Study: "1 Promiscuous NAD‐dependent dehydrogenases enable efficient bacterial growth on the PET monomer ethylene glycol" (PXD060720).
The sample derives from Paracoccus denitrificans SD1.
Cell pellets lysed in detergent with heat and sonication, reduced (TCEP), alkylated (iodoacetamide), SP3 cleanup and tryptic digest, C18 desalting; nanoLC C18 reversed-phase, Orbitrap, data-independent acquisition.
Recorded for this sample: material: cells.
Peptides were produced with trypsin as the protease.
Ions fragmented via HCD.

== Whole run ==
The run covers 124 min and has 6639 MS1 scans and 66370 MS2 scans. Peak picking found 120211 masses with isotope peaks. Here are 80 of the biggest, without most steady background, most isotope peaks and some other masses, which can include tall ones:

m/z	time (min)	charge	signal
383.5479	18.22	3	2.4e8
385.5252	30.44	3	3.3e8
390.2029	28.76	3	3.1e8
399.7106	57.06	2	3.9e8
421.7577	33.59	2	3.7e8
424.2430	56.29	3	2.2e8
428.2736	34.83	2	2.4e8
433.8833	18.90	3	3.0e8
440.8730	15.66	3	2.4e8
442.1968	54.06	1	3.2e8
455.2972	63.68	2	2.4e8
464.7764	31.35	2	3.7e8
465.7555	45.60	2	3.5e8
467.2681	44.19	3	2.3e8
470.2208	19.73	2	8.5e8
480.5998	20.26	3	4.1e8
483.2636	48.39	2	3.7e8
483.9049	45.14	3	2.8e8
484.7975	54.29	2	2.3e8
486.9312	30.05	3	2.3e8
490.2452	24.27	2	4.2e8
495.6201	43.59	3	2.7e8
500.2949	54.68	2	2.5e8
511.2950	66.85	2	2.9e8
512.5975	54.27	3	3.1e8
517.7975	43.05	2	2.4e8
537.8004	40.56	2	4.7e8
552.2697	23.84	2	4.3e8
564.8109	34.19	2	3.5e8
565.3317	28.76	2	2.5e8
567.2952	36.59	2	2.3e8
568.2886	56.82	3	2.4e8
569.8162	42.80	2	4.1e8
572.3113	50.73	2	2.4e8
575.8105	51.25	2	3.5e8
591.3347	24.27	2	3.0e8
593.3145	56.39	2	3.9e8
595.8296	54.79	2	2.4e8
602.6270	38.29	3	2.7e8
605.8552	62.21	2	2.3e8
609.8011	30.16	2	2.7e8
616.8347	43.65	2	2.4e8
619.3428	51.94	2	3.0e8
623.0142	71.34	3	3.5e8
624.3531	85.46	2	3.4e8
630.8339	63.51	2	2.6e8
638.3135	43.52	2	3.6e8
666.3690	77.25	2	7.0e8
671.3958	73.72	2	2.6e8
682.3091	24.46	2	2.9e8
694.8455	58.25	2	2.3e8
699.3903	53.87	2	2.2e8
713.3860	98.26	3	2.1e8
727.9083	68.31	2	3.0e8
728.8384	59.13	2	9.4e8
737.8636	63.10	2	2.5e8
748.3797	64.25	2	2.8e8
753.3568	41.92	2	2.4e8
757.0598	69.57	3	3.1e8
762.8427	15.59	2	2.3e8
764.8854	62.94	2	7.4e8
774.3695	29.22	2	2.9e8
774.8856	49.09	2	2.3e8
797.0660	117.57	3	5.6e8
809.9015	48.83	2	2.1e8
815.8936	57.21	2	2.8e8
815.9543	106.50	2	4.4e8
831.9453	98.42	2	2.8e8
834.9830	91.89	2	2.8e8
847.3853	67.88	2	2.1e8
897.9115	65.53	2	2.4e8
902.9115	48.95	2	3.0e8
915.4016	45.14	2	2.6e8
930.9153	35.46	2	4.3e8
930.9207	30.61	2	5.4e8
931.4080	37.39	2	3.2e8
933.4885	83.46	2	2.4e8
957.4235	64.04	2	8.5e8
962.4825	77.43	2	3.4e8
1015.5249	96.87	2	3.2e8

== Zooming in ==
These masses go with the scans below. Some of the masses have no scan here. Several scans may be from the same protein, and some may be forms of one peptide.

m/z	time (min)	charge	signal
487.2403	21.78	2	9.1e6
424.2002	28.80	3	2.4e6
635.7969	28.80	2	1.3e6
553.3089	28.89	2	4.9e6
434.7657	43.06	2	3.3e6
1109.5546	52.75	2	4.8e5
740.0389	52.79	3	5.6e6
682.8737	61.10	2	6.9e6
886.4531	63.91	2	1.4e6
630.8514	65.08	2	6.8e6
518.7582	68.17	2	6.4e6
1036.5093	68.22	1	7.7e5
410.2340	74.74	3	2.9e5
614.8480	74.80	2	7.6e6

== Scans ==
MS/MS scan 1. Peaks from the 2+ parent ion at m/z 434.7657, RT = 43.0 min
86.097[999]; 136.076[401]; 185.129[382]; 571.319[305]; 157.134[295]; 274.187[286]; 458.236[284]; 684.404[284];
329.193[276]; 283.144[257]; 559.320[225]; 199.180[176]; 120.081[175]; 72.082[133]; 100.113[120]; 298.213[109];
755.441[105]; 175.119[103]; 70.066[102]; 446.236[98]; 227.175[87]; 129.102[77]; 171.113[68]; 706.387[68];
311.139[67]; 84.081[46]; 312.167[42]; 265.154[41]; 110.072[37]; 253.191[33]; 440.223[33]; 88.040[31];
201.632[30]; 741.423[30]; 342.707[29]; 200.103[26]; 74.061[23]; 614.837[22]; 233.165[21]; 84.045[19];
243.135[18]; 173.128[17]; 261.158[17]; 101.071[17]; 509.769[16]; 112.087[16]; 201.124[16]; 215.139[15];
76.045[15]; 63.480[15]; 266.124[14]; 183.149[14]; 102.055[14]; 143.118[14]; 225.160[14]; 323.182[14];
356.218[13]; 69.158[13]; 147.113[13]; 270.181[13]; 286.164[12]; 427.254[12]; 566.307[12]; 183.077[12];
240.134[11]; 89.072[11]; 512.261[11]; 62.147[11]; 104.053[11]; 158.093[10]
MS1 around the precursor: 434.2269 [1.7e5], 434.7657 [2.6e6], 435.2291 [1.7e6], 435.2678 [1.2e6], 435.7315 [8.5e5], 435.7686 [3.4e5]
Proposed peptide: LALIEPGR
Chance of being right: 0.99
Source protein: Medium/long-chain acyl-CoA thioesterase YigI (Pden_0692, A1AZW0)
Assigned peaks: y1+ = 175.12 | y3+ = 329.19 | y4+ = 458.24 | y5+ = 571.32 | y5++ = 286.16 | y6+ = 684.40 | y6++ = 342.71 | y7+ = 755.44 | b2+ = 185.13 | b3+ = 298.21 | y1-NH3+ = 158.09 | y3-NH3+ = 312.17 | y4-H2O+ = 440.22 | a2+ = 157.13 | internal LI-CO = 199.18 | internal IE-CO = 215.14 | internal LI = 227.18 | internal IE = 243.14 | internal LIE = 356.22 | internal ALIE = 427.25 | imm P = 70.07 | imm E-H2O = 84.05 | imm L/I = 86.10 | imm E = 102.06 | imm R-NH3 = 112.09

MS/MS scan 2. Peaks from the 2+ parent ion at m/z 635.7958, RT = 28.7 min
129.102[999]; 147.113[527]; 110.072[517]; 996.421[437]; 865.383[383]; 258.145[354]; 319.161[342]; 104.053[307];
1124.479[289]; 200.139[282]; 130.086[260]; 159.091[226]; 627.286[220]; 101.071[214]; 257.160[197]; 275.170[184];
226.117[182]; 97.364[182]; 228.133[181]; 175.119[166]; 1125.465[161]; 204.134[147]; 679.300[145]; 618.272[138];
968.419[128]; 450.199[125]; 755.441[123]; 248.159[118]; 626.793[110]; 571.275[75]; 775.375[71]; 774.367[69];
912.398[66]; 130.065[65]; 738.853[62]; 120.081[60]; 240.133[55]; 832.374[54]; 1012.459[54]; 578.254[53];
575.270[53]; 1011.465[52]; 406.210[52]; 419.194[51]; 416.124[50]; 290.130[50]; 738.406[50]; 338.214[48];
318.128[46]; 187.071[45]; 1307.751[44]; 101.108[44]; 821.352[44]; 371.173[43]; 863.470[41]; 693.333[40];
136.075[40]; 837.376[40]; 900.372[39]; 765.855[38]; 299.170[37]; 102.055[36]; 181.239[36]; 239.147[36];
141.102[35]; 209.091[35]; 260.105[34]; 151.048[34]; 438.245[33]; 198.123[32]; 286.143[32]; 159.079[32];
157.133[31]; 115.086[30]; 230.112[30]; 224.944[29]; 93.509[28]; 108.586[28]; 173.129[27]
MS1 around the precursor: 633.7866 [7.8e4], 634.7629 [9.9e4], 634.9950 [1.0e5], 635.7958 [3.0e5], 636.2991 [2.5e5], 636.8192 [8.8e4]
Proposed peptide: ERYETWMQK
Chance of being right: 0.99
Source protein: 3D-(3,5/4)-trihydroxycyclohexane-1,2-dione hydrolase (Pden_1675, A1B2M8)
Assigned peaks: y1+ = 147.11 | y2+ = 275.17 | y3+ = 406.21 | y5+ = 693.33 | y8++ = 571.28 | b4+ = 578.25 | b5+ = 679.30 | b6+ = 865.38 | b7+ = 996.42 | b8+ = 1124.48 | y1-H2O+ = 129.10 | y1-NH3+ = 130.09 | y2-H2O+ = 257.16 | y2-NH3+ = 258.15 | y7-NH3+ = 968.42 | a1+ = 102.06 | p-H2O++ = 626.79 | p-NH3++ = 627.29 | imm Q = 101.07 | imm K = 101.11 | imm M = 104.05 | imm Y = 136.08 | imm W = 159.09

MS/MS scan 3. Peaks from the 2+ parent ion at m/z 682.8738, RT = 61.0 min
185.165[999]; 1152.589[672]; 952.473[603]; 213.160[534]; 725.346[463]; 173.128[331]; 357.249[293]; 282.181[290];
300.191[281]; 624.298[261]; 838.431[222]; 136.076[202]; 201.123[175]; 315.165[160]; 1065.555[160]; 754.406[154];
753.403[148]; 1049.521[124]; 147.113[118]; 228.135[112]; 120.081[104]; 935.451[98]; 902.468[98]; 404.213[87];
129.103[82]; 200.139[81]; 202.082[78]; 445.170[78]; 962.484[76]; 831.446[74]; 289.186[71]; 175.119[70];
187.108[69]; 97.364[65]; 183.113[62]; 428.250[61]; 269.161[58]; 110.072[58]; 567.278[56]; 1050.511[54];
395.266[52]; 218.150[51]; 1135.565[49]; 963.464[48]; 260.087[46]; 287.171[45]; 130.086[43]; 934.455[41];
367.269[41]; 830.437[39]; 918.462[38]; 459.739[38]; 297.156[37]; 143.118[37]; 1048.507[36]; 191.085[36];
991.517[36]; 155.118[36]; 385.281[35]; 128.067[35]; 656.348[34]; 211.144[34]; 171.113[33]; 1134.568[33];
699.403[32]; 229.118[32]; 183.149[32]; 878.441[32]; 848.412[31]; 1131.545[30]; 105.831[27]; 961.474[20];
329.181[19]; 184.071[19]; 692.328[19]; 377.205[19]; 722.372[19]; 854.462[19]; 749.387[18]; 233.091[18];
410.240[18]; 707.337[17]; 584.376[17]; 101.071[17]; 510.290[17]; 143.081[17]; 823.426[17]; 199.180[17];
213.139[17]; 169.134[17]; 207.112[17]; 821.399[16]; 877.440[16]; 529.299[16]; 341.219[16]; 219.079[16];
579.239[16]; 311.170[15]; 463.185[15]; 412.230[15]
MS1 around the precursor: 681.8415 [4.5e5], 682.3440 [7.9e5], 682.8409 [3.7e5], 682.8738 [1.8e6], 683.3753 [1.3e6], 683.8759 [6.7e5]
Proposed peptide: LVSINLTGYDAAK
Chance of being right: 0.99
Source protein: 3D-(3,5/4)-trihydroxycyclohexane-1,2-dione hydrolase (Pden_1675, A1B2M8)
Assigned peaks: y1+ = 147.11 | y2+ = 218.15 | y3+ = 289.19 | y4+ = 404.21 | y5+ = 567.28 | y6+ = 624.30 | y7+ = 725.35 | y8+ = 838.43 | y9+ = 952.47 | y10+ = 1065.56 | y11+ = 1152.59 | b2+ = 213.16 | b3+ = 300.19 | y1-H2O+ = 129.10 | y1-NH3+ = 130.09 | y2-H2O+ = 200.14 | y2-NH3+ = 201.12 | y7-H2O+ = 707.34 | y8-NH3+ = 821.40 | y9-H2O+ = 934.46 | y9-NH3+ = 935.45 | y11-H2O+ = 1134.57 | y11-NH3+ = 1135.57 | b3-H2O+ = 282.18 | b4-H2O+ = 395.27 | b5-NH3+ = 510.29 | a2+ = 185.17 | internal AA = 143.08 | internal VS = 187.11 | internal IN = 228.14 | internal SIN-H2O = 297.16 | internal NLT-H2O = 311.17 | internal SIN = 315.17 | internal NLT = 329.18 | internal INL = 341.22 | internal SINL = 428.25 | imm Y = 136.08

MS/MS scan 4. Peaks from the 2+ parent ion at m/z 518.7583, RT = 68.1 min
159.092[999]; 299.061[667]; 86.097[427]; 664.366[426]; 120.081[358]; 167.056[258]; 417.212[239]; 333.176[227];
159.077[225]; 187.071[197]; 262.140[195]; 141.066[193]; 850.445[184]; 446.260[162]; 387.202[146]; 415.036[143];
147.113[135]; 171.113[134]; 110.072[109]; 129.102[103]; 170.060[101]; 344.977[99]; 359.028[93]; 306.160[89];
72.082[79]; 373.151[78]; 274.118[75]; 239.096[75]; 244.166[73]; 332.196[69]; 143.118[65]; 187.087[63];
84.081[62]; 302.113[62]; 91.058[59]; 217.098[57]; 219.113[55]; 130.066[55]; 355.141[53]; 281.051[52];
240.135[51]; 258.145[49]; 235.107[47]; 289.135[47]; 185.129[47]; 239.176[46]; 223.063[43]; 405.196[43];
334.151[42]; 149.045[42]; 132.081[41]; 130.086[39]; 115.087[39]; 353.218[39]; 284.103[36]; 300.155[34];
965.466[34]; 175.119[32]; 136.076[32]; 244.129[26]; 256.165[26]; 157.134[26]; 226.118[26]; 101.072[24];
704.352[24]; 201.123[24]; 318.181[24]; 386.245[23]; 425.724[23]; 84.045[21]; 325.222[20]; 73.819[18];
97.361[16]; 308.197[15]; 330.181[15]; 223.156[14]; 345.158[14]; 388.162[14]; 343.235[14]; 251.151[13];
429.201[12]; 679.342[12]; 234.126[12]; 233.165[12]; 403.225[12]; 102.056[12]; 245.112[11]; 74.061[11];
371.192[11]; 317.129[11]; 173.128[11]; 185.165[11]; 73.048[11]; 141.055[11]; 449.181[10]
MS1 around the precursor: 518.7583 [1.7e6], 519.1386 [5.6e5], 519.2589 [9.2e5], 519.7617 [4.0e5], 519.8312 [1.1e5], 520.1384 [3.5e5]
Proposed peptide: ADWFALADK
Chance of being right: 0.99
Source protein: 3D-(3,5/4)-trihydroxycyclohexane-1,2-dione hydrolase (Pden_1675, A1B2M8)
Assigned peaks: y1+ = 147.11 | y2+ = 262.14 | y3+ = 333.18 | y4+ = 446.26 | y6+ = 664.37 | y7+ = 850.45 | y7++ = 425.72 | y8+ = 965.47 | b2+ = 187.07 | b3+ = 373.15 | y1-H2O+ = 129.10 | y1-NH3+ = 130.09 | y2-H2O+ = 244.13 | y2-NH3+ = 245.11 | y7-NH3++ = 417.21 | b3-H2O+ = 355.14 | a2+ = 159.08 | a3+ = 345.16 | internal AL-CO = 157.13 | internal AL = 185.13 | internal FA = 219.11 | internal ALA = 256.17 | internal DW-CO = 274.12 | internal LAD = 300.16 | internal DW = 302.11 | internal FAL = 332.20 | internal ALAD = 371.19 | internal DWF = 449.18 | imm K-NH3 = 84.08 | imm L/I = 86.10 | imm F = 120.08 | imm W = 159.09

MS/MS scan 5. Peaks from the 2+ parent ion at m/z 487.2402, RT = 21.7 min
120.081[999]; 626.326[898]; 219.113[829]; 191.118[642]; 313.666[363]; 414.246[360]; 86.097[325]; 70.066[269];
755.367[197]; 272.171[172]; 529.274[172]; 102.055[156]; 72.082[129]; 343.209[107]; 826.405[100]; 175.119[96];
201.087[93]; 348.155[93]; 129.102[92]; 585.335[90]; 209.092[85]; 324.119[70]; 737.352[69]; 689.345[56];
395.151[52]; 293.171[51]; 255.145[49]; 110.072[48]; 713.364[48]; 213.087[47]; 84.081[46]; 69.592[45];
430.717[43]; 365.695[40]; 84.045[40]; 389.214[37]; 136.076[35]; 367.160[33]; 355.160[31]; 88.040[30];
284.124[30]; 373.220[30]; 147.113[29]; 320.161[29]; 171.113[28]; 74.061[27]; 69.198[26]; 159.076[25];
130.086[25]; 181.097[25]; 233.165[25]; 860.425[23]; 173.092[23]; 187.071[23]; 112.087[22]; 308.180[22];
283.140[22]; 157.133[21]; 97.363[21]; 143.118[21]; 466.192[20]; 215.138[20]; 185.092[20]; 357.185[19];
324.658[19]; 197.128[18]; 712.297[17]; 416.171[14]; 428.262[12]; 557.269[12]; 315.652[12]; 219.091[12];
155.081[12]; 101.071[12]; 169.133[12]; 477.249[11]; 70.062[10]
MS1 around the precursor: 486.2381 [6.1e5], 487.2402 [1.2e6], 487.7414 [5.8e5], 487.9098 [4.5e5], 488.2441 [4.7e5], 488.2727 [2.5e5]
Proposed peptide: FAEPDAAPR
Chance of being right: 0.99
Source protein: 3D-(3,5/4)-trihydroxycyclohexane-1,2-dione hydrolase (Pden_1675, A1B2M8)
Assigned peaks: y1+ = 175.12 | y2+ = 272.17 | y3+ = 343.21 | y4+ = 414.25 | y5+ = 529.27 | y6+ = 626.33 | y6++ = 313.67 | y7+ = 755.37 | y8+ = 826.41 | b2+ = 219.11 | b3+ = 348.16 | y2-NH3+ = 255.15 | y7-H2O+ = 737.35 | a2+ = 191.12 | a3+ = 320.16 | internal DA-CO = 159.08 | internal AE-CO = 173.09 | internal PD-CO = 185.09 | internal DA = 187.07 | internal AE = 201.09 | internal PD = 213.09 | internal PDA = 284.12 | internal PDAA = 355.16 | imm P = 70.07 | imm E-H2O = 84.05 | imm D = 88.04 | imm E = 102.06 | imm R-NH3 = 112.09 | imm F = 120.08

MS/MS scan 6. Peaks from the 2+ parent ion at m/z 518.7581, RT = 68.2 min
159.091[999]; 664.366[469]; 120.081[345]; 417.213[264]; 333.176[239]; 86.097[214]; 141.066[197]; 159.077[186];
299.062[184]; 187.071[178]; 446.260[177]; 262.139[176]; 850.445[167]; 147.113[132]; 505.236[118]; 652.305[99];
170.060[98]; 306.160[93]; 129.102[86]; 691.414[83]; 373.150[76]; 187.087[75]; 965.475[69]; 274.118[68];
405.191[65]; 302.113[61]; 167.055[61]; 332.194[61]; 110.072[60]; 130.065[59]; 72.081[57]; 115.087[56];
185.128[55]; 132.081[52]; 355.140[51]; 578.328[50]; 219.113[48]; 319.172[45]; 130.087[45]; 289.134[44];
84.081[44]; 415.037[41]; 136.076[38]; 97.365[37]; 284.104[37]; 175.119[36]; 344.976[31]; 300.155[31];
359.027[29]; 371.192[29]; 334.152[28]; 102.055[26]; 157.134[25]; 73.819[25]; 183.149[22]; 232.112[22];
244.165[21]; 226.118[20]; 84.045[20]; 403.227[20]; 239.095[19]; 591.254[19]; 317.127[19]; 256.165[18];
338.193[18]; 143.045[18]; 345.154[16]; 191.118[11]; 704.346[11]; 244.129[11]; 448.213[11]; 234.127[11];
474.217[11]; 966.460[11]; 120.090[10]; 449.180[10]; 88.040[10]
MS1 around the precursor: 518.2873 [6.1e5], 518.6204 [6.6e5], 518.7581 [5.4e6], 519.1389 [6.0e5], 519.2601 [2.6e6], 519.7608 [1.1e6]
Same precursor as scan 4 and at about the same time. Recurring here: that scan's b3+, y1+, y2+, y3+, y4+, y6+, y7+ and y8+.
Proposed peptide: ADWFALADK
Chance of being right: 0.99
Source protein: 3D-(3,5/4)-trihydroxycyclohexane-1,2-dione hydrolase (Pden_1675, A1B2M8)
Assigned peaks: y1+ = 147.11 | y2+ = 262.14 | y3+ = 333.18 | y4+ = 446.26 | y6+ = 664.37 | y7+ = 850.45 | y8+ = 965.48 | b2+ = 187.07 | b3+ = 373.15 | b5+ = 591.25 | b6+ = 704.35 | y1-H2O+ = 129.10 | y1-NH3+ = 130.09 | y2-H2O+ = 244.13 | y7-NH3++ = 417.21 | b3-H2O+ = 355.14 | a2+ = 159.08 | a3+ = 345.15 | internal AL-CO = 157.13 | internal AL = 185.13 | internal FA-CO = 191.12 | internal FA = 219.11 | internal ALA = 256.17 | internal DW-CO = 274.12 | internal LAD = 300.16 | internal DW = 302.11 | internal WF-CO = 306.16 | internal FAL = 332.19 | internal WF = 334.15 | internal ALAD = 371.19 | internal WFA = 405.19 | internal DWF = 449.18 | imm K-NH3 = 84.08 | imm L/I = 86.10 | imm D = 88.04 | imm F = 120.08 | imm W = 159.09

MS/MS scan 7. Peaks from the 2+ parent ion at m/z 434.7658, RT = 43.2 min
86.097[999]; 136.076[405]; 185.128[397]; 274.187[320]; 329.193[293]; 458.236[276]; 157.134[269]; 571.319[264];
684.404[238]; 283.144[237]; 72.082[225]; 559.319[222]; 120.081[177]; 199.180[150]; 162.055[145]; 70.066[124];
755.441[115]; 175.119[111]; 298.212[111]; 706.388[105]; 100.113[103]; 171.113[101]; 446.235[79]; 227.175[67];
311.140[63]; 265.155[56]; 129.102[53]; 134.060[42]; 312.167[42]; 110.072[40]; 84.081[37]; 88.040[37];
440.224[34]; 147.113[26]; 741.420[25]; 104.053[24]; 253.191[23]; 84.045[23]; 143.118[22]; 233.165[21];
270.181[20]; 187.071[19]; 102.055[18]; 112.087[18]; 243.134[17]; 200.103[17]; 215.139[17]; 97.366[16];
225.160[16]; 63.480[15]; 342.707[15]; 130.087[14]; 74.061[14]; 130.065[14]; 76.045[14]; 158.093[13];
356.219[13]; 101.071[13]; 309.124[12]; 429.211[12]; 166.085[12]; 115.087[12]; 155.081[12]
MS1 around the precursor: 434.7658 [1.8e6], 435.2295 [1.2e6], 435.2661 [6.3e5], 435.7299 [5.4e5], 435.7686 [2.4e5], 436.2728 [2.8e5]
Same precursor as scan 1 and at about the same time. Recurring here: that scan's b3+, y1+, y3+, y4+, y5+, y6+, y6++ and y7+.
Proposed peptide: LALIEPGR
Chance of being right: 0.99
Source protein: Medium/long-chain acyl-CoA thioesterase YigI (Pden_0692, A1AZW0)
Assigned peaks: y1+ = 175.12 | y3+ = 329.19 | y4+ = 458.24 | y5+ = 571.32 | y6+ = 684.40 | y6++ = 342.71 | y7+ = 755.44 | b2+ = 185.13 | b3+ = 298.21 | y1-NH3+ = 158.09 | y3-NH3+ = 312.17 | y4-H2O+ = 440.22 | a2+ = 157.13 | internal PG = 155.08 | internal LI-CO = 199.18 | internal IE-CO = 215.14 | internal LI = 227.18 | internal IE = 243.13 | internal LIE = 356.22 | imm P = 70.07 | imm E-H2O = 84.05 | imm L/I = 86.10 | imm E = 102.06 | imm R-NH3 = 112.09

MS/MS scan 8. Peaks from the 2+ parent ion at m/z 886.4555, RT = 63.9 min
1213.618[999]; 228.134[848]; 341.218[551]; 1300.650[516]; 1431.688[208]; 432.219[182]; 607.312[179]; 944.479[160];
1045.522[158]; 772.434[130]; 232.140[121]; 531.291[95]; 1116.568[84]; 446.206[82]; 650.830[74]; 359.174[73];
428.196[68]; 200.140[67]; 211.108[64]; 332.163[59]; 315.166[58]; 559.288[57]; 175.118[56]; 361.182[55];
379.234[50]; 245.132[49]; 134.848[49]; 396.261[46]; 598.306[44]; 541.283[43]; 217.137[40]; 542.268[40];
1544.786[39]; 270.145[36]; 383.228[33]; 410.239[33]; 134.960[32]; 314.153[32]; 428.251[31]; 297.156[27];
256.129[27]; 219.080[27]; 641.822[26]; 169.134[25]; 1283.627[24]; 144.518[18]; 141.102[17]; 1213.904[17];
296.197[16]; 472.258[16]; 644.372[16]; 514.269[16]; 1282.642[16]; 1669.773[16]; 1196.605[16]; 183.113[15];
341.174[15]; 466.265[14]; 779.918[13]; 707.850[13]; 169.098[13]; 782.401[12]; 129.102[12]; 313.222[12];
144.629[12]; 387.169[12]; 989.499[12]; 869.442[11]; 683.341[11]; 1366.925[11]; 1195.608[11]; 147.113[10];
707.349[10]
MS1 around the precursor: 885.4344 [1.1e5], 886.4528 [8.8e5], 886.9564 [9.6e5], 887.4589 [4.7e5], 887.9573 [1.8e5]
Proposed peptide: INLMSPATGDQLVAEGR
Chance of being right: 0.99
Source protein: Medium/long-chain acyl-CoA thioesterase YigI (Pden_0692, A1AZW0)
Assigned peaks: y1+ = 175.12 | y2+ = 232.14 | y3+ = 361.18 | y4+ = 432.22 | y5+ = 531.29 | y6+ = 644.37 | y7+ = 772.43 | y9+ = 944.48 | y10+ = 1045.52 | y11+ = 1116.57 | y12+ = 1213.62 | y12++ = 607.31 | y13+ = 1300.65 | y13++ = 650.83 | y14+ = 1431.69 | y15+ = 1544.79 | b2+ = 228.13 | b3+ = 341.22 | b4+ = 472.26 | b5+ = 559.29 | y8-H2O+ = 869.44 | y12-H2O+ = 1195.61 | y12-H2O++ = 598.31 | y13-H2O+ = 1282.64 | y13-NH3+ = 1283.63 | y13-H2O++ = 641.82 | y14-H2O++ = 707.35 | b2-NH3+ = 211.11 | b5-H2O+ = 541.28 | b5-NH3+ = 542.27 | a2+ = 200.14 | a3+ = 313.22 | internal PA-CO = 141.10 | internal PA = 169.10 | internal LM-CO = 217.14 | internal MS = 219.08 | internal LM = 245.13 | internal SPA = 256.13 | internal PAT = 270.15 | internal LMS-H2O = 314.15 | internal LMS = 332.16 | internal NLM = 359.17 | internal MSPA = 387.17 | internal NLMS = 446.21 | y14-H2O++ isotope = 707.85

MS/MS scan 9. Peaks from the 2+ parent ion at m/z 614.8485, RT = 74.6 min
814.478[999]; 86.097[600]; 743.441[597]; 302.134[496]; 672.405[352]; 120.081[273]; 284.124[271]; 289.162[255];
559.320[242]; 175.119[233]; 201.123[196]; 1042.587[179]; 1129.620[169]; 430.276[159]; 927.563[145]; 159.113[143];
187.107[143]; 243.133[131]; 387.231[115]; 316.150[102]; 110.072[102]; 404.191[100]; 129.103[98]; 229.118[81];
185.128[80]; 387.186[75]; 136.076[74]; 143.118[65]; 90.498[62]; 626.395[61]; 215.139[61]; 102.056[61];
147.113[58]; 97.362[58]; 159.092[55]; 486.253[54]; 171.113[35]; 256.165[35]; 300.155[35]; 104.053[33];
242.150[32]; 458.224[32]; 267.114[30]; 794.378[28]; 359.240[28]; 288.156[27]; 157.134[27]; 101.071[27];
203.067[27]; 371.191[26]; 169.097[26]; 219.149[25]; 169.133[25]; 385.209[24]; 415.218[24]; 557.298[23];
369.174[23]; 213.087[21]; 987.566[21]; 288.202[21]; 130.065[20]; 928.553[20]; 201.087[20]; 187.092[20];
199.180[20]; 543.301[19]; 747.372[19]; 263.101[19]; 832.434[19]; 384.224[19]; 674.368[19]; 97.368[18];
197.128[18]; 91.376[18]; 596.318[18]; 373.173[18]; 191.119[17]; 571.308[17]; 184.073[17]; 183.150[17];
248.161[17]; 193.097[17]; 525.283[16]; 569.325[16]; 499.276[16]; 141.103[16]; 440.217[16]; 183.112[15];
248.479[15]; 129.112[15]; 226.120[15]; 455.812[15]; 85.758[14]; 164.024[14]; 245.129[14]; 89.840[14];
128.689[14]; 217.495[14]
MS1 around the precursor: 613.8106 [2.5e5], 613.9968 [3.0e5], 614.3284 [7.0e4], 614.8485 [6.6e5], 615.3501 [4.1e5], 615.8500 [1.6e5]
Proposed peptide: VSDIAALEAAIR
Chance of being right: 0.99
Source protein: 3D-(3,5/4)-trihydroxycyclohexane-1,2-dione hydrolase (Pden_1675, A1B2M8)
Assigned peaks: y1+ = 175.12 | y2+ = 288.20 | y3+ = 359.24 | y4+ = 430.28 | y5+ = 559.32 | y6+ = 672.41 | y7+ = 743.44 | y8+ = 814.48 | y9+ = 927.56 | y10+ = 1042.59 | y11+ = 1129.62 | b2+ = 187.11 | b3+ = 302.13 | b4+ = 415.22 | b5+ = 486.25 | b6+ = 557.30 | b2-H2O+ = 169.10 | b3-H2O+ = 284.12 | a2+ = 159.11 | internal IA-CO = 157.13 | internal IA = 185.13 | internal EA = 201.09 | internal DI-CO = 201.12 | internal SD = 203.07 | internal LE-CO = 215.14 | internal DI = 229.12 | internal LE = 243.13 | internal IAA = 256.17 | internal DIA = 300.16 | internal SDI = 316.15 | internal DIAA = 371.19 | internal AALE = 385.21 | internal SDIA = 387.19 | imm L/I = 86.10 | imm E = 102.06

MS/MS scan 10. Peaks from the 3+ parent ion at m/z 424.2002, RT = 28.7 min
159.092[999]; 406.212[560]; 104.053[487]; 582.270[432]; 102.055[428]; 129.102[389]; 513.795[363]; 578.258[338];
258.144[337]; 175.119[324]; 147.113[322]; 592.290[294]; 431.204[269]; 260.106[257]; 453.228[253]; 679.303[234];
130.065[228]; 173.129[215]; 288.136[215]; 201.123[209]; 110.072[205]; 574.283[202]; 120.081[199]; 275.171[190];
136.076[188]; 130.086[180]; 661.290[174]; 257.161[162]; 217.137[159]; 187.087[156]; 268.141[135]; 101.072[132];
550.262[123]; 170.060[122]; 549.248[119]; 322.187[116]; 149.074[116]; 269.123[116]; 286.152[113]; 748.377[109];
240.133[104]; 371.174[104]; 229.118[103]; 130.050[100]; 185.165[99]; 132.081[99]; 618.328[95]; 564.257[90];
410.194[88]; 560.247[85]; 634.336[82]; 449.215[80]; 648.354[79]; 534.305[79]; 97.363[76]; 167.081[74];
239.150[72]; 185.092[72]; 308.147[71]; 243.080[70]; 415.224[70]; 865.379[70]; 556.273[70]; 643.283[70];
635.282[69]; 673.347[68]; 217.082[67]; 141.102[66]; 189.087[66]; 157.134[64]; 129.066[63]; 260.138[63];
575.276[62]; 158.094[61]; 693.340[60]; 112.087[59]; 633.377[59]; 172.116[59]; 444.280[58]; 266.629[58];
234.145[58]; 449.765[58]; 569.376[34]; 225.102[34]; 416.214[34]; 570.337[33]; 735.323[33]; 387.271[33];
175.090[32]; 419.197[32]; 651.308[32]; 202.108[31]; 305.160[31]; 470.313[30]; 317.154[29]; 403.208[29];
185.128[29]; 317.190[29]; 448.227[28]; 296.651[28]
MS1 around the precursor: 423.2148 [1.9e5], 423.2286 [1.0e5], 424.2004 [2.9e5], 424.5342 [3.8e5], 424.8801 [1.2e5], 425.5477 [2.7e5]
The same neutral mass as scan 2, in a different charge state and at about the same time. The peaks in common include that scan's b4+, b5+, b6+, y1+, y2+, y3+ and y5+.
Proposed peptide: ERYETWMQK
Chance of being right: 0.99
Source protein: 3D-(3,5/4)-trihydroxycyclohexane-1,2-dione hydrolase (Pden_1675, A1B2M8)
Assigned peaks: y1+ = 147.11 | y2+ = 275.17 | y3+ = 406.21 | y4+ = 592.29 | y4++ = 296.65 | y5+ = 693.34 | b2+ = 286.15 | b3+ = 449.22 | b4+ = 578.26 | b5+ = 679.30 | b6+ = 865.38 | y1-H2O+ = 129.10 | y1-NH3+ = 130.09 | y2-H2O+ = 257.16 | y2-NH3+ = 258.14 | y4-H2O+ = 574.28 | y4-NH3++ = 288.14 | b2-H2O+ = 268.14 | b2-NH3+ = 269.12 | b3-H2O+ = 431.20 | b4-H2O+ = 560.25 | b5-H2O+ = 661.29 | a1+ = 102.06 | a4+ = 550.26 | a5+ = 651.31 | internal MQ = 260.11 | imm Q = 101.07 | imm M = 104.05 | imm R-NH3 = 112.09 | imm Y = 136.08 | imm W = 159.09

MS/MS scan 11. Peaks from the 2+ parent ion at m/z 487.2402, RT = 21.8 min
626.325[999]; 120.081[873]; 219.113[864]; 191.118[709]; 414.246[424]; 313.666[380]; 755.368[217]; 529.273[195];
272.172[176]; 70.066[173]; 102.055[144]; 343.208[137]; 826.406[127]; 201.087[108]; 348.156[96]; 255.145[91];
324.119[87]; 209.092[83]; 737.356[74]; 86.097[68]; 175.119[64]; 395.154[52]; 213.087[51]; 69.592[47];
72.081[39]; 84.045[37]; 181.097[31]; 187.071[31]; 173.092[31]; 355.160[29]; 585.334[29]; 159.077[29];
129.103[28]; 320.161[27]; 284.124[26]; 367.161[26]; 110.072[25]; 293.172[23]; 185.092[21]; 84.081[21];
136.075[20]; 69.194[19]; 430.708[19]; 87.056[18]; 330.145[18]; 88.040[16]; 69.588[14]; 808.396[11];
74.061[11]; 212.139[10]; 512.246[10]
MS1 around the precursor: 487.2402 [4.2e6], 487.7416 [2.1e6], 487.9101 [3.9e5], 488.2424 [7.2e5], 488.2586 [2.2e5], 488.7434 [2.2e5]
Same precursor as scan 5 and at about the same time. Shared peaks include that scan's y2+, y3+, y4+, y5+, y6+, y6++, y7+ and y8+.
Proposed peptide: FAEPDAAPR
Chance of being right: 0.99
Source protein: 3D-(3,5/4)-trihydroxycyclohexane-1,2-dione hydrolase (Pden_1675, A1B2M8)
Assigned peaks: y1+ = 175.12 | y2+ = 272.17 | y3+ = 343.21 | y4+ = 414.25 | y5+ = 529.27 | y6+ = 626.33 | y6++ = 313.67 | y7+ = 755.37 | y8+ = 826.41 | b2+ = 219.11 | b3+ = 348.16 | y2-NH3+ = 255.15 | y5-NH3+ = 512.25 | y7-H2O+ = 737.36 | y8-H2O+ = 808.40 | b3-H2O+ = 330.15 | a2+ = 191.12 | a3+ = 320.16 | internal DA-CO = 159.08 | internal AE-CO = 173.09 | internal PD-CO = 185.09 | internal DA = 187.07 | internal AE = 201.09 | internal PD = 213.09 | internal PDA = 284.12 | internal PDAA = 355.16 | imm P = 70.07 | imm E-H2O = 84.05 | imm D = 88.04 | imm E = 102.06 | imm F = 120.08

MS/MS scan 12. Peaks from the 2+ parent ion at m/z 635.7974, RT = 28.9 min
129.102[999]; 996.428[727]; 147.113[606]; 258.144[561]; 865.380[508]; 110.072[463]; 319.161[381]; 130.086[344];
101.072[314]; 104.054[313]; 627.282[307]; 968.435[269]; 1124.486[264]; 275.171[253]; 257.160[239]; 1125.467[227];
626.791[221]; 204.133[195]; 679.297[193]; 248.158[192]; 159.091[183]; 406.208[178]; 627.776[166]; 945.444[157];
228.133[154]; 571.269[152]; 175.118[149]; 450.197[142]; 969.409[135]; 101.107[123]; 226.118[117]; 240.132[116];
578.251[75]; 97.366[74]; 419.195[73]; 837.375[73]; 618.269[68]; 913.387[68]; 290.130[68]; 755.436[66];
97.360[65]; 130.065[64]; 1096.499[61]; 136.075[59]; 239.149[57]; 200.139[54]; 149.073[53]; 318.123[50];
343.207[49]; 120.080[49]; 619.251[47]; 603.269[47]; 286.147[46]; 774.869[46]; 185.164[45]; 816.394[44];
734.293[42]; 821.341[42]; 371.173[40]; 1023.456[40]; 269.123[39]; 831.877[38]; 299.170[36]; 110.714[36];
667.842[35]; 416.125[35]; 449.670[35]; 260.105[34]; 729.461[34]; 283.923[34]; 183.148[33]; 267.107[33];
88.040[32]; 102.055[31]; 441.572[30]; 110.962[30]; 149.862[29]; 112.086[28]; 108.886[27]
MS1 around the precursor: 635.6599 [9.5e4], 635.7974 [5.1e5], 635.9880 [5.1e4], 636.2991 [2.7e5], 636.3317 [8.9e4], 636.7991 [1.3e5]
The same neutral mass as scan 10, in a different charge state and at about the same time. Recurring here: that scan's b2+, b4+, b5+, b6+, y1+, y2+ and y3+.
Proposed peptide: ERYETWMQK
Chance of being right: 0.99
Source protein: 3D-(3,5/4)-trihydroxycyclohexane-1,2-dione hydrolase (Pden_1675, A1B2M8)
Assigned peaks: y1+ = 147.11 | y2+ = 275.17 | y3+ = 406.21 | y8++ = 571.27 | b2+ = 286.15 | b4+ = 578.25 | b5+ = 679.30 | b6+ = 865.38 | b7+ = 996.43 | b8+ = 1124.49 | y1-H2O+ = 129.10 | y1-NH3+ = 130.09 | y2-H2O+ = 257.16 | y2-NH3+ = 258.14 | y7-NH3+ = 968.44 | b2-NH3+ = 269.12 | a1+ = 102.06 | p-H2O++ = 626.79 | p-NH3++ = 627.28 | internal MQ = 260.11 | internal WM-CO = 290.13 | internal WM = 318.12 | imm Q = 101.07 | imm K = 101.11 | imm M = 104.05 | imm R-NH3 = 112.09 | imm Y = 136.08 | imm W = 159.09

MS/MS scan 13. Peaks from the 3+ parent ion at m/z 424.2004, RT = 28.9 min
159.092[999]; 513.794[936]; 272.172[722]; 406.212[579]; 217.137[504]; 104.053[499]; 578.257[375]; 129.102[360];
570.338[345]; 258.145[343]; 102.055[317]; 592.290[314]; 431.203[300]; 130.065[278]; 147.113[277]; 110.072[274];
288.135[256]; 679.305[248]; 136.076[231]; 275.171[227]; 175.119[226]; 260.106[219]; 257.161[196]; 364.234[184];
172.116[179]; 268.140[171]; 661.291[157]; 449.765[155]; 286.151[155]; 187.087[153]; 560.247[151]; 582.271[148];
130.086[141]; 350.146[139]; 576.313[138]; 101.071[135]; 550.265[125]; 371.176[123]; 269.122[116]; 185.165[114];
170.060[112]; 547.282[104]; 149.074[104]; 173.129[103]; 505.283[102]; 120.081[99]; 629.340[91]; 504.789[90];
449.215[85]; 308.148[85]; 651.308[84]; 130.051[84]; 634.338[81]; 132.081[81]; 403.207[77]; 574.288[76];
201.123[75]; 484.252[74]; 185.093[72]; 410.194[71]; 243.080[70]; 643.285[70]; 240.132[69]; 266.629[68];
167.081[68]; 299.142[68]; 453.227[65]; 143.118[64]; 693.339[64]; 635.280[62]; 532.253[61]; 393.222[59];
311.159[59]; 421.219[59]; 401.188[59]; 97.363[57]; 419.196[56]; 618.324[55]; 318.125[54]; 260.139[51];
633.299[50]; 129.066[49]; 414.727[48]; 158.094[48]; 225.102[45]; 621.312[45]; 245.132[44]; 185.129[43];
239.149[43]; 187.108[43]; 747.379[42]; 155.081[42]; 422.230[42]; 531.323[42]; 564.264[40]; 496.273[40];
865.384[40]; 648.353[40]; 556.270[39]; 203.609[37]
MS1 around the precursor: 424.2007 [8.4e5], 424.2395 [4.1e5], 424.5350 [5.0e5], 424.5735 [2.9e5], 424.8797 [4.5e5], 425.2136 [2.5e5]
The same precursor as scan 10 and at about the same time. Shared peaks include that scan's b4+, b5+, b6+, y1+, y2+, y3+, y4+ and y5+.
Proposed peptide: ERYETWMQK
Chance of being right: 0.99
Source protein: 3D-(3,5/4)-trihydroxycyclohexane-1,2-dione hydrolase (Pden_1675, A1B2M8)
Assigned peaks: y1+ = 147.11 | y2+ = 275.17 | y3+ = 406.21 | y3++ = 203.61 | y4+ = 592.29 | y5+ = 693.34 | b2+ = 286.15 | b3+ = 449.22 | b4+ = 578.26 | b5+ = 679.31 | b6+ = 865.38 | y1-H2O+ = 129.10 | y1-NH3+ = 130.09 | y2-H2O+ = 257.16 | y2-NH3+ = 258.15 | y4-NH3++ = 288.14 | b2-H2O+ = 268.14 | b2-NH3+ = 269.12 | b3-H2O+ = 431.20 | b4-H2O+ = 560.25 | b5-H2O+ = 661.29 | a1+ = 102.06 | a3+ = 421.22 | a4+ = 550.27 | a5+ = 651.31 | imm Q = 101.07 | imm M = 104.05 | imm Y = 136.08 | imm W = 159.09

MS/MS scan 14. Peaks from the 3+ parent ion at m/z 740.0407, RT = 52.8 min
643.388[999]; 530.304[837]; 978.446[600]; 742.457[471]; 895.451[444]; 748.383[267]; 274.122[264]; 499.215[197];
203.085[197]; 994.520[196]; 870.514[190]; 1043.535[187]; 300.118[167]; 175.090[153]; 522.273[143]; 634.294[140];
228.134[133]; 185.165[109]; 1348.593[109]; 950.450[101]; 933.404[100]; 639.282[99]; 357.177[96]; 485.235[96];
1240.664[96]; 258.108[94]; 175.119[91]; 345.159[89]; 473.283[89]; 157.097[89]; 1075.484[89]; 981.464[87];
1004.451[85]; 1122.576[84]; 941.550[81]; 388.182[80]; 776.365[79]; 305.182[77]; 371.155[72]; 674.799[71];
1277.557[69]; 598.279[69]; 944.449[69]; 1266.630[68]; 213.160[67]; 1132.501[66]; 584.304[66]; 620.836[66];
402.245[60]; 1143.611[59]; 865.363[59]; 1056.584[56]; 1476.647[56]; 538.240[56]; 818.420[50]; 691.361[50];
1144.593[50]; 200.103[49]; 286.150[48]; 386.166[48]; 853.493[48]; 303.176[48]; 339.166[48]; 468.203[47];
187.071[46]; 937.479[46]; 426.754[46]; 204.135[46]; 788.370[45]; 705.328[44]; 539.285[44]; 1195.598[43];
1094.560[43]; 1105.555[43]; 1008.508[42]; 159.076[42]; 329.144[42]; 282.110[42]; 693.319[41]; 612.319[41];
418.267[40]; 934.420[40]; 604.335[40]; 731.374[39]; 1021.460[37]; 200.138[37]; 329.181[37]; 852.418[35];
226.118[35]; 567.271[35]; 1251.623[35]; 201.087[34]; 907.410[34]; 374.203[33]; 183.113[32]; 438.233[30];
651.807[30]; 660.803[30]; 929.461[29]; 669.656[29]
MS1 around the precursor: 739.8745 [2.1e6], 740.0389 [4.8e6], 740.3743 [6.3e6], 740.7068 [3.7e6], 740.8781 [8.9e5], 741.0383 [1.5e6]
Proposed peptide: AMAAPNHDGLPSDAQVIGAVQR
Chance of being right: 0.99
Source protein: 3D-(3,5/4)-trihydroxycyclohexane-1,2-dione hydrolase (Pden_1675, A1B2M8)
Assigned peaks: y1+ = 175.12 | y2+ = 303.18 | y3+ = 402.25 | y4+ = 473.28 | y5+ = 530.30 | y6+ = 643.39 | y7+ = 742.46 | y8+ = 870.51 | y9+ = 941.55 | y10+ = 1056.58 | y11+ = 1143.61 | y12+ = 1240.66 | y12++ = 620.84 | y18++ = 937.48 | y20++ = 1008.51 | b2+ = 203.09 | b3+ = 274.12 | b4+ = 345.16 | b7+ = 693.32 | b9+ = 865.36 | b10+ = 978.45 | b13+ = 1277.56 | b13++ = 639.28 | b14+ = 1348.59 | b14++ = 674.80 | b15+ = 1476.65 | b16++ = 788.37 | y2-NH3+ = 286.15 | y8-NH3+ = 853.49 | y12-NH3++ = 612.32 | b6-H2O+ = 538.24 | a2+ = 175.09 | a10+ = 950.45 | internal DA-CO = 159.08 | internal VI-CO = 185.17 | internal DA = 187.07 | internal AQ = 200.10 | internal QV-CO = 200.14 | internal VI = 213.16 | internal QV = 228.13 | internal PSD-H2O = 282.11 | internal PSD = 300.12 | internal PSDA = 371.16 | internal PSDAQ = 499.22 | internal PSDAQV = 598.28 | internal PNHDGL = 634.29

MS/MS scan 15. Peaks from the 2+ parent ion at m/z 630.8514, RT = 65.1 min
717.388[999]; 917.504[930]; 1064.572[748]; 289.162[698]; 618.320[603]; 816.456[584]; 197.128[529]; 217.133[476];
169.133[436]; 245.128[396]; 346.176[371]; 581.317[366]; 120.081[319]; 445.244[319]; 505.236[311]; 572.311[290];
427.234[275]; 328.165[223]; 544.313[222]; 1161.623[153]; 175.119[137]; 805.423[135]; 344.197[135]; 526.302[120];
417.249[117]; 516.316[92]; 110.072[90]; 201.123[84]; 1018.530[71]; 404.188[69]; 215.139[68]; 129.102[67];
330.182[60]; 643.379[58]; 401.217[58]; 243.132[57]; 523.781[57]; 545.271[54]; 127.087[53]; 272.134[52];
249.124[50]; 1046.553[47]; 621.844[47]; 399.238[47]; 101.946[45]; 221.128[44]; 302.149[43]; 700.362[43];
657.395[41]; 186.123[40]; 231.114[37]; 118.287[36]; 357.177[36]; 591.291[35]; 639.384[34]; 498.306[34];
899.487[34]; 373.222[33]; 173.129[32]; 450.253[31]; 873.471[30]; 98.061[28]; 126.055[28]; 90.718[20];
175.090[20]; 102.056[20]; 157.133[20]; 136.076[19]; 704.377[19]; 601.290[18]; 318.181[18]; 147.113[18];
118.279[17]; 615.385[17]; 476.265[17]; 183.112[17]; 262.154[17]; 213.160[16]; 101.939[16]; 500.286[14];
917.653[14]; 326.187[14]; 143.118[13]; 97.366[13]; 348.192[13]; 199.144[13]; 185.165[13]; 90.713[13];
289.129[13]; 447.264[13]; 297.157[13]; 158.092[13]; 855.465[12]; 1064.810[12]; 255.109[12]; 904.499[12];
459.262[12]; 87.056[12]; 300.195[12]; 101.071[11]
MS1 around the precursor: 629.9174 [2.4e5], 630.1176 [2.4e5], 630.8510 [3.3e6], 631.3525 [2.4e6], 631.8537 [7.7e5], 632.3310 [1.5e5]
Proposed peptide: VPFTVVLTDNR
Chance of being right: 0.99
Source protein: 3D-(3,5/4)-trihydroxycyclohexane-1,2-dione hydrolase (Pden_1675, A1B2M8)
Assigned peaks: y1+ = 175.12 | y2+ = 289.16 | y3+ = 404.19 | y4+ = 505.24 | y5+ = 618.32 | y6+ = 717.39 | y7+ = 816.46 | y8+ = 917.50 | y9+ = 1064.57 | y10+ = 1161.62 | y10++ = 581.32 | b2+ = 197.13 | b3+ = 344.20 | b4+ = 445.24 | b5+ = 544.31 | b6+ = 643.38 | y1-NH3+ = 158.09 | y2-NH3+ = 272.13 | y5-NH3+ = 601.29 | y6-NH3+ = 700.36 | y8-H2O+ = 899.49 | y8-H2O++ = 450.25 | y9-H2O+ = 1046.55 | y9-H2O++ = 523.78 | y10-H2O++ = 572.31 | b3-H2O+ = 326.19 | b4-H2O+ = 427.23 | b5-H2O+ = 526.30 | a2+ = 169.13 | a4+ = 417.25 | a5+ = 516.32 | a6+ = 615.39 | p-H2O++ = 621.84 | internal TV-CO = 173.13 | internal TV-H2O = 183.11 | internal VL-CO = 185.17 | internal VV = 199.14 | internal TV = 201.12 | internal VL = 213.16 | internal LT = 215.14 | internal PF-CO = 217.13 | internal FT-CO = 221.13 | internal FT-H2O = 231.11 | internal PF = 245.13 | internal FT = 249.12 | internal PFT-H2O = 328.17 | internal FTV-H2O = 330.18 | internal PFT = 346.18 | internal FTV = 348.19 | internal PFTVVL = 657.40 | imm N = 87.06 | imm F = 120.08
Likely co-fragmented peptide: LENVTIDMLGR (2+), giving b2+ = 243.13 | b3+ = 357.18 | y4+ = 476.27 | y5+ = 591.29 | y6+ = 704.38 | y7+ = 805.42 | y9+ = 1018.53

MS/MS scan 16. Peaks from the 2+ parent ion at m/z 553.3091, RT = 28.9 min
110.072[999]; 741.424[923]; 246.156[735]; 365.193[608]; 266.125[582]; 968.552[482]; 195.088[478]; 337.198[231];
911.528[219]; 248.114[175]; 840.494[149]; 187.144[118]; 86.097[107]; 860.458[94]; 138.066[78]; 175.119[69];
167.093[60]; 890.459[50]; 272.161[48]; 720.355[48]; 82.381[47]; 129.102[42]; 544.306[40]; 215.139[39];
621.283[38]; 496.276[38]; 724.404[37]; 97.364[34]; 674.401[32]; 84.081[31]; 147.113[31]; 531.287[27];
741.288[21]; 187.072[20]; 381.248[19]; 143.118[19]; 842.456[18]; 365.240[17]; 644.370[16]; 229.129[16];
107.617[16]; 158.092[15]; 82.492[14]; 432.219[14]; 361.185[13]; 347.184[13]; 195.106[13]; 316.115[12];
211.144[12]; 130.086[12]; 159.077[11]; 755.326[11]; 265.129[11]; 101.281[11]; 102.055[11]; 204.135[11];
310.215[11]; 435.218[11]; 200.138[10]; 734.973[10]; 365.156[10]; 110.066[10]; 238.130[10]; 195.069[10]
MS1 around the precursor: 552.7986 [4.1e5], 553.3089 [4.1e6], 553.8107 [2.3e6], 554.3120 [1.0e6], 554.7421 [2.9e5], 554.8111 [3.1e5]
Proposed peptide: HGAVPLVADAR
Chance of being right: 0.99
Source protein: 3D-(3,5/4)-trihydroxycyclohexane-1,2-dione hydrolase (Pden_1675, A1B2M8)
Assigned peaks: y1+ = 175.12 | y2+ = 246.16 | y3+ = 361.19 | y4+ = 432.22 | y5+ = 531.29 | y6+ = 644.37 | y7+ = 741.42 | y8+ = 840.49 | y9+ = 911.53 | y10+ = 968.55 | b2+ = 195.09 | b3+ = 266.13 | b4+ = 365.19 | b7+ = 674.40 | b9+ = 860.46 | y1-NH3+ = 158.09 | y2-NH3+ = 229.13 | y7-NH3+ = 724.40 | b3-H2O+ = 248.11 | b4-H2O+ = 347.18 | b9-H2O+ = 842.46 | a2+ = 167.09 | a3+ = 238.13 | a4+ = 337.20 | p-H2O++ = 544.31 | internal AD-CO = 159.08 | internal AD = 187.07 | internal PL = 211.14 | internal AVPL = 381.25 | internal PLVAD = 496.28 | imm L/I = 86.10 | imm H = 110.07

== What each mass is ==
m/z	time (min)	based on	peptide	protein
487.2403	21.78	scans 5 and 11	FAEPDAAPR	3D-(3,5/4)-trihydroxycyclohexane-1,2-dione hydrolase (A1B2M8)
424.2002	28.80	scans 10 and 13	ERYETWMQK	3D-(3,5/4)-trihydroxycyclohexane-1,2-dione hydrolase (A1B2M8)
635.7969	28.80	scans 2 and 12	ERYETWMQK	3D-(3,5/4)-trihydroxycyclohexane-1,2-dione hydrolase (A1B2M8)
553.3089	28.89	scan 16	HGAVPLVADAR	3D-(3,5/4)-trihydroxycyclohexane-1,2-dione hydrolase (A1B2M8)
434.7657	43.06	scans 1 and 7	LALIEPGR	Medium/long-chain acyl-CoA thioesterase YigI (A1AZW0)
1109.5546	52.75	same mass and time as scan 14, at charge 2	AMAAPNHDGLPSDAQVIGAVQR	3D-(3,5/4)-trihydroxycyclohexane-1,2-dione hydrolase (A1B2M8)
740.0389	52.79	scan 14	AMAAPNHDGLPSDAQVIGAVQR	3D-(3,5/4)-trihydroxycyclohexane-1,2-dione hydrolase (A1B2M8)
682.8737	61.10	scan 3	LVSINLTGYDAAK	3D-(3,5/4)-trihydroxycyclohexane-1,2-dione hydrolase (A1B2M8)
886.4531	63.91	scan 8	INLMSPATGDQLVAEGR	Medium/long-chain acyl-CoA thioesterase YigI (A1AZW0)
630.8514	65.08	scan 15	VPFTVVLTDNR	3D-(3,5/4)-trihydroxycyclohexane-1,2-dione hydrolase (A1B2M8)
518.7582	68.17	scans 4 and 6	ADWFALADK	3D-(3,5/4)-trihydroxycyclohexane-1,2-dione hydrolase (A1B2M8)
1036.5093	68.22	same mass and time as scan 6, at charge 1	ADWFALADK	3D-(3,5/4)-trihydroxycyclohexane-1,2-dione hydrolase (A1B2M8)
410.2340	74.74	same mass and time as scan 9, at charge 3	VSDIAALEAAIR	3D-(3,5/4)-trihydroxycyclohexane-1,2-dione hydrolase (A1B2M8)
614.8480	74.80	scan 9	VSDIAALEAAIR	3D-(3,5/4)-trihydroxycyclohexane-1,2-dione hydrolase (A1B2M8)

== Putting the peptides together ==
- Scans 1, 7 and 8: 2 peptides of Medium/long-chain acyl-CoA thioesterase YigI (Pden_0692, A1AZW0). These scans cover residues 25-32 and 84-100 of its 136 residues.
- Scans 2, 3, 4, 5, 6, 9, 10, 11, 12, 13, 14, 15 and 16: 8 peptides of 3D-(3,5/4)-trihydroxycyclohexane-1,2-dione hydrolase (Pden_1675, A1B2M8). These scans cover residues 322-345, 360-399, 481-491, 539-550 and 596-604 of its 609 residues.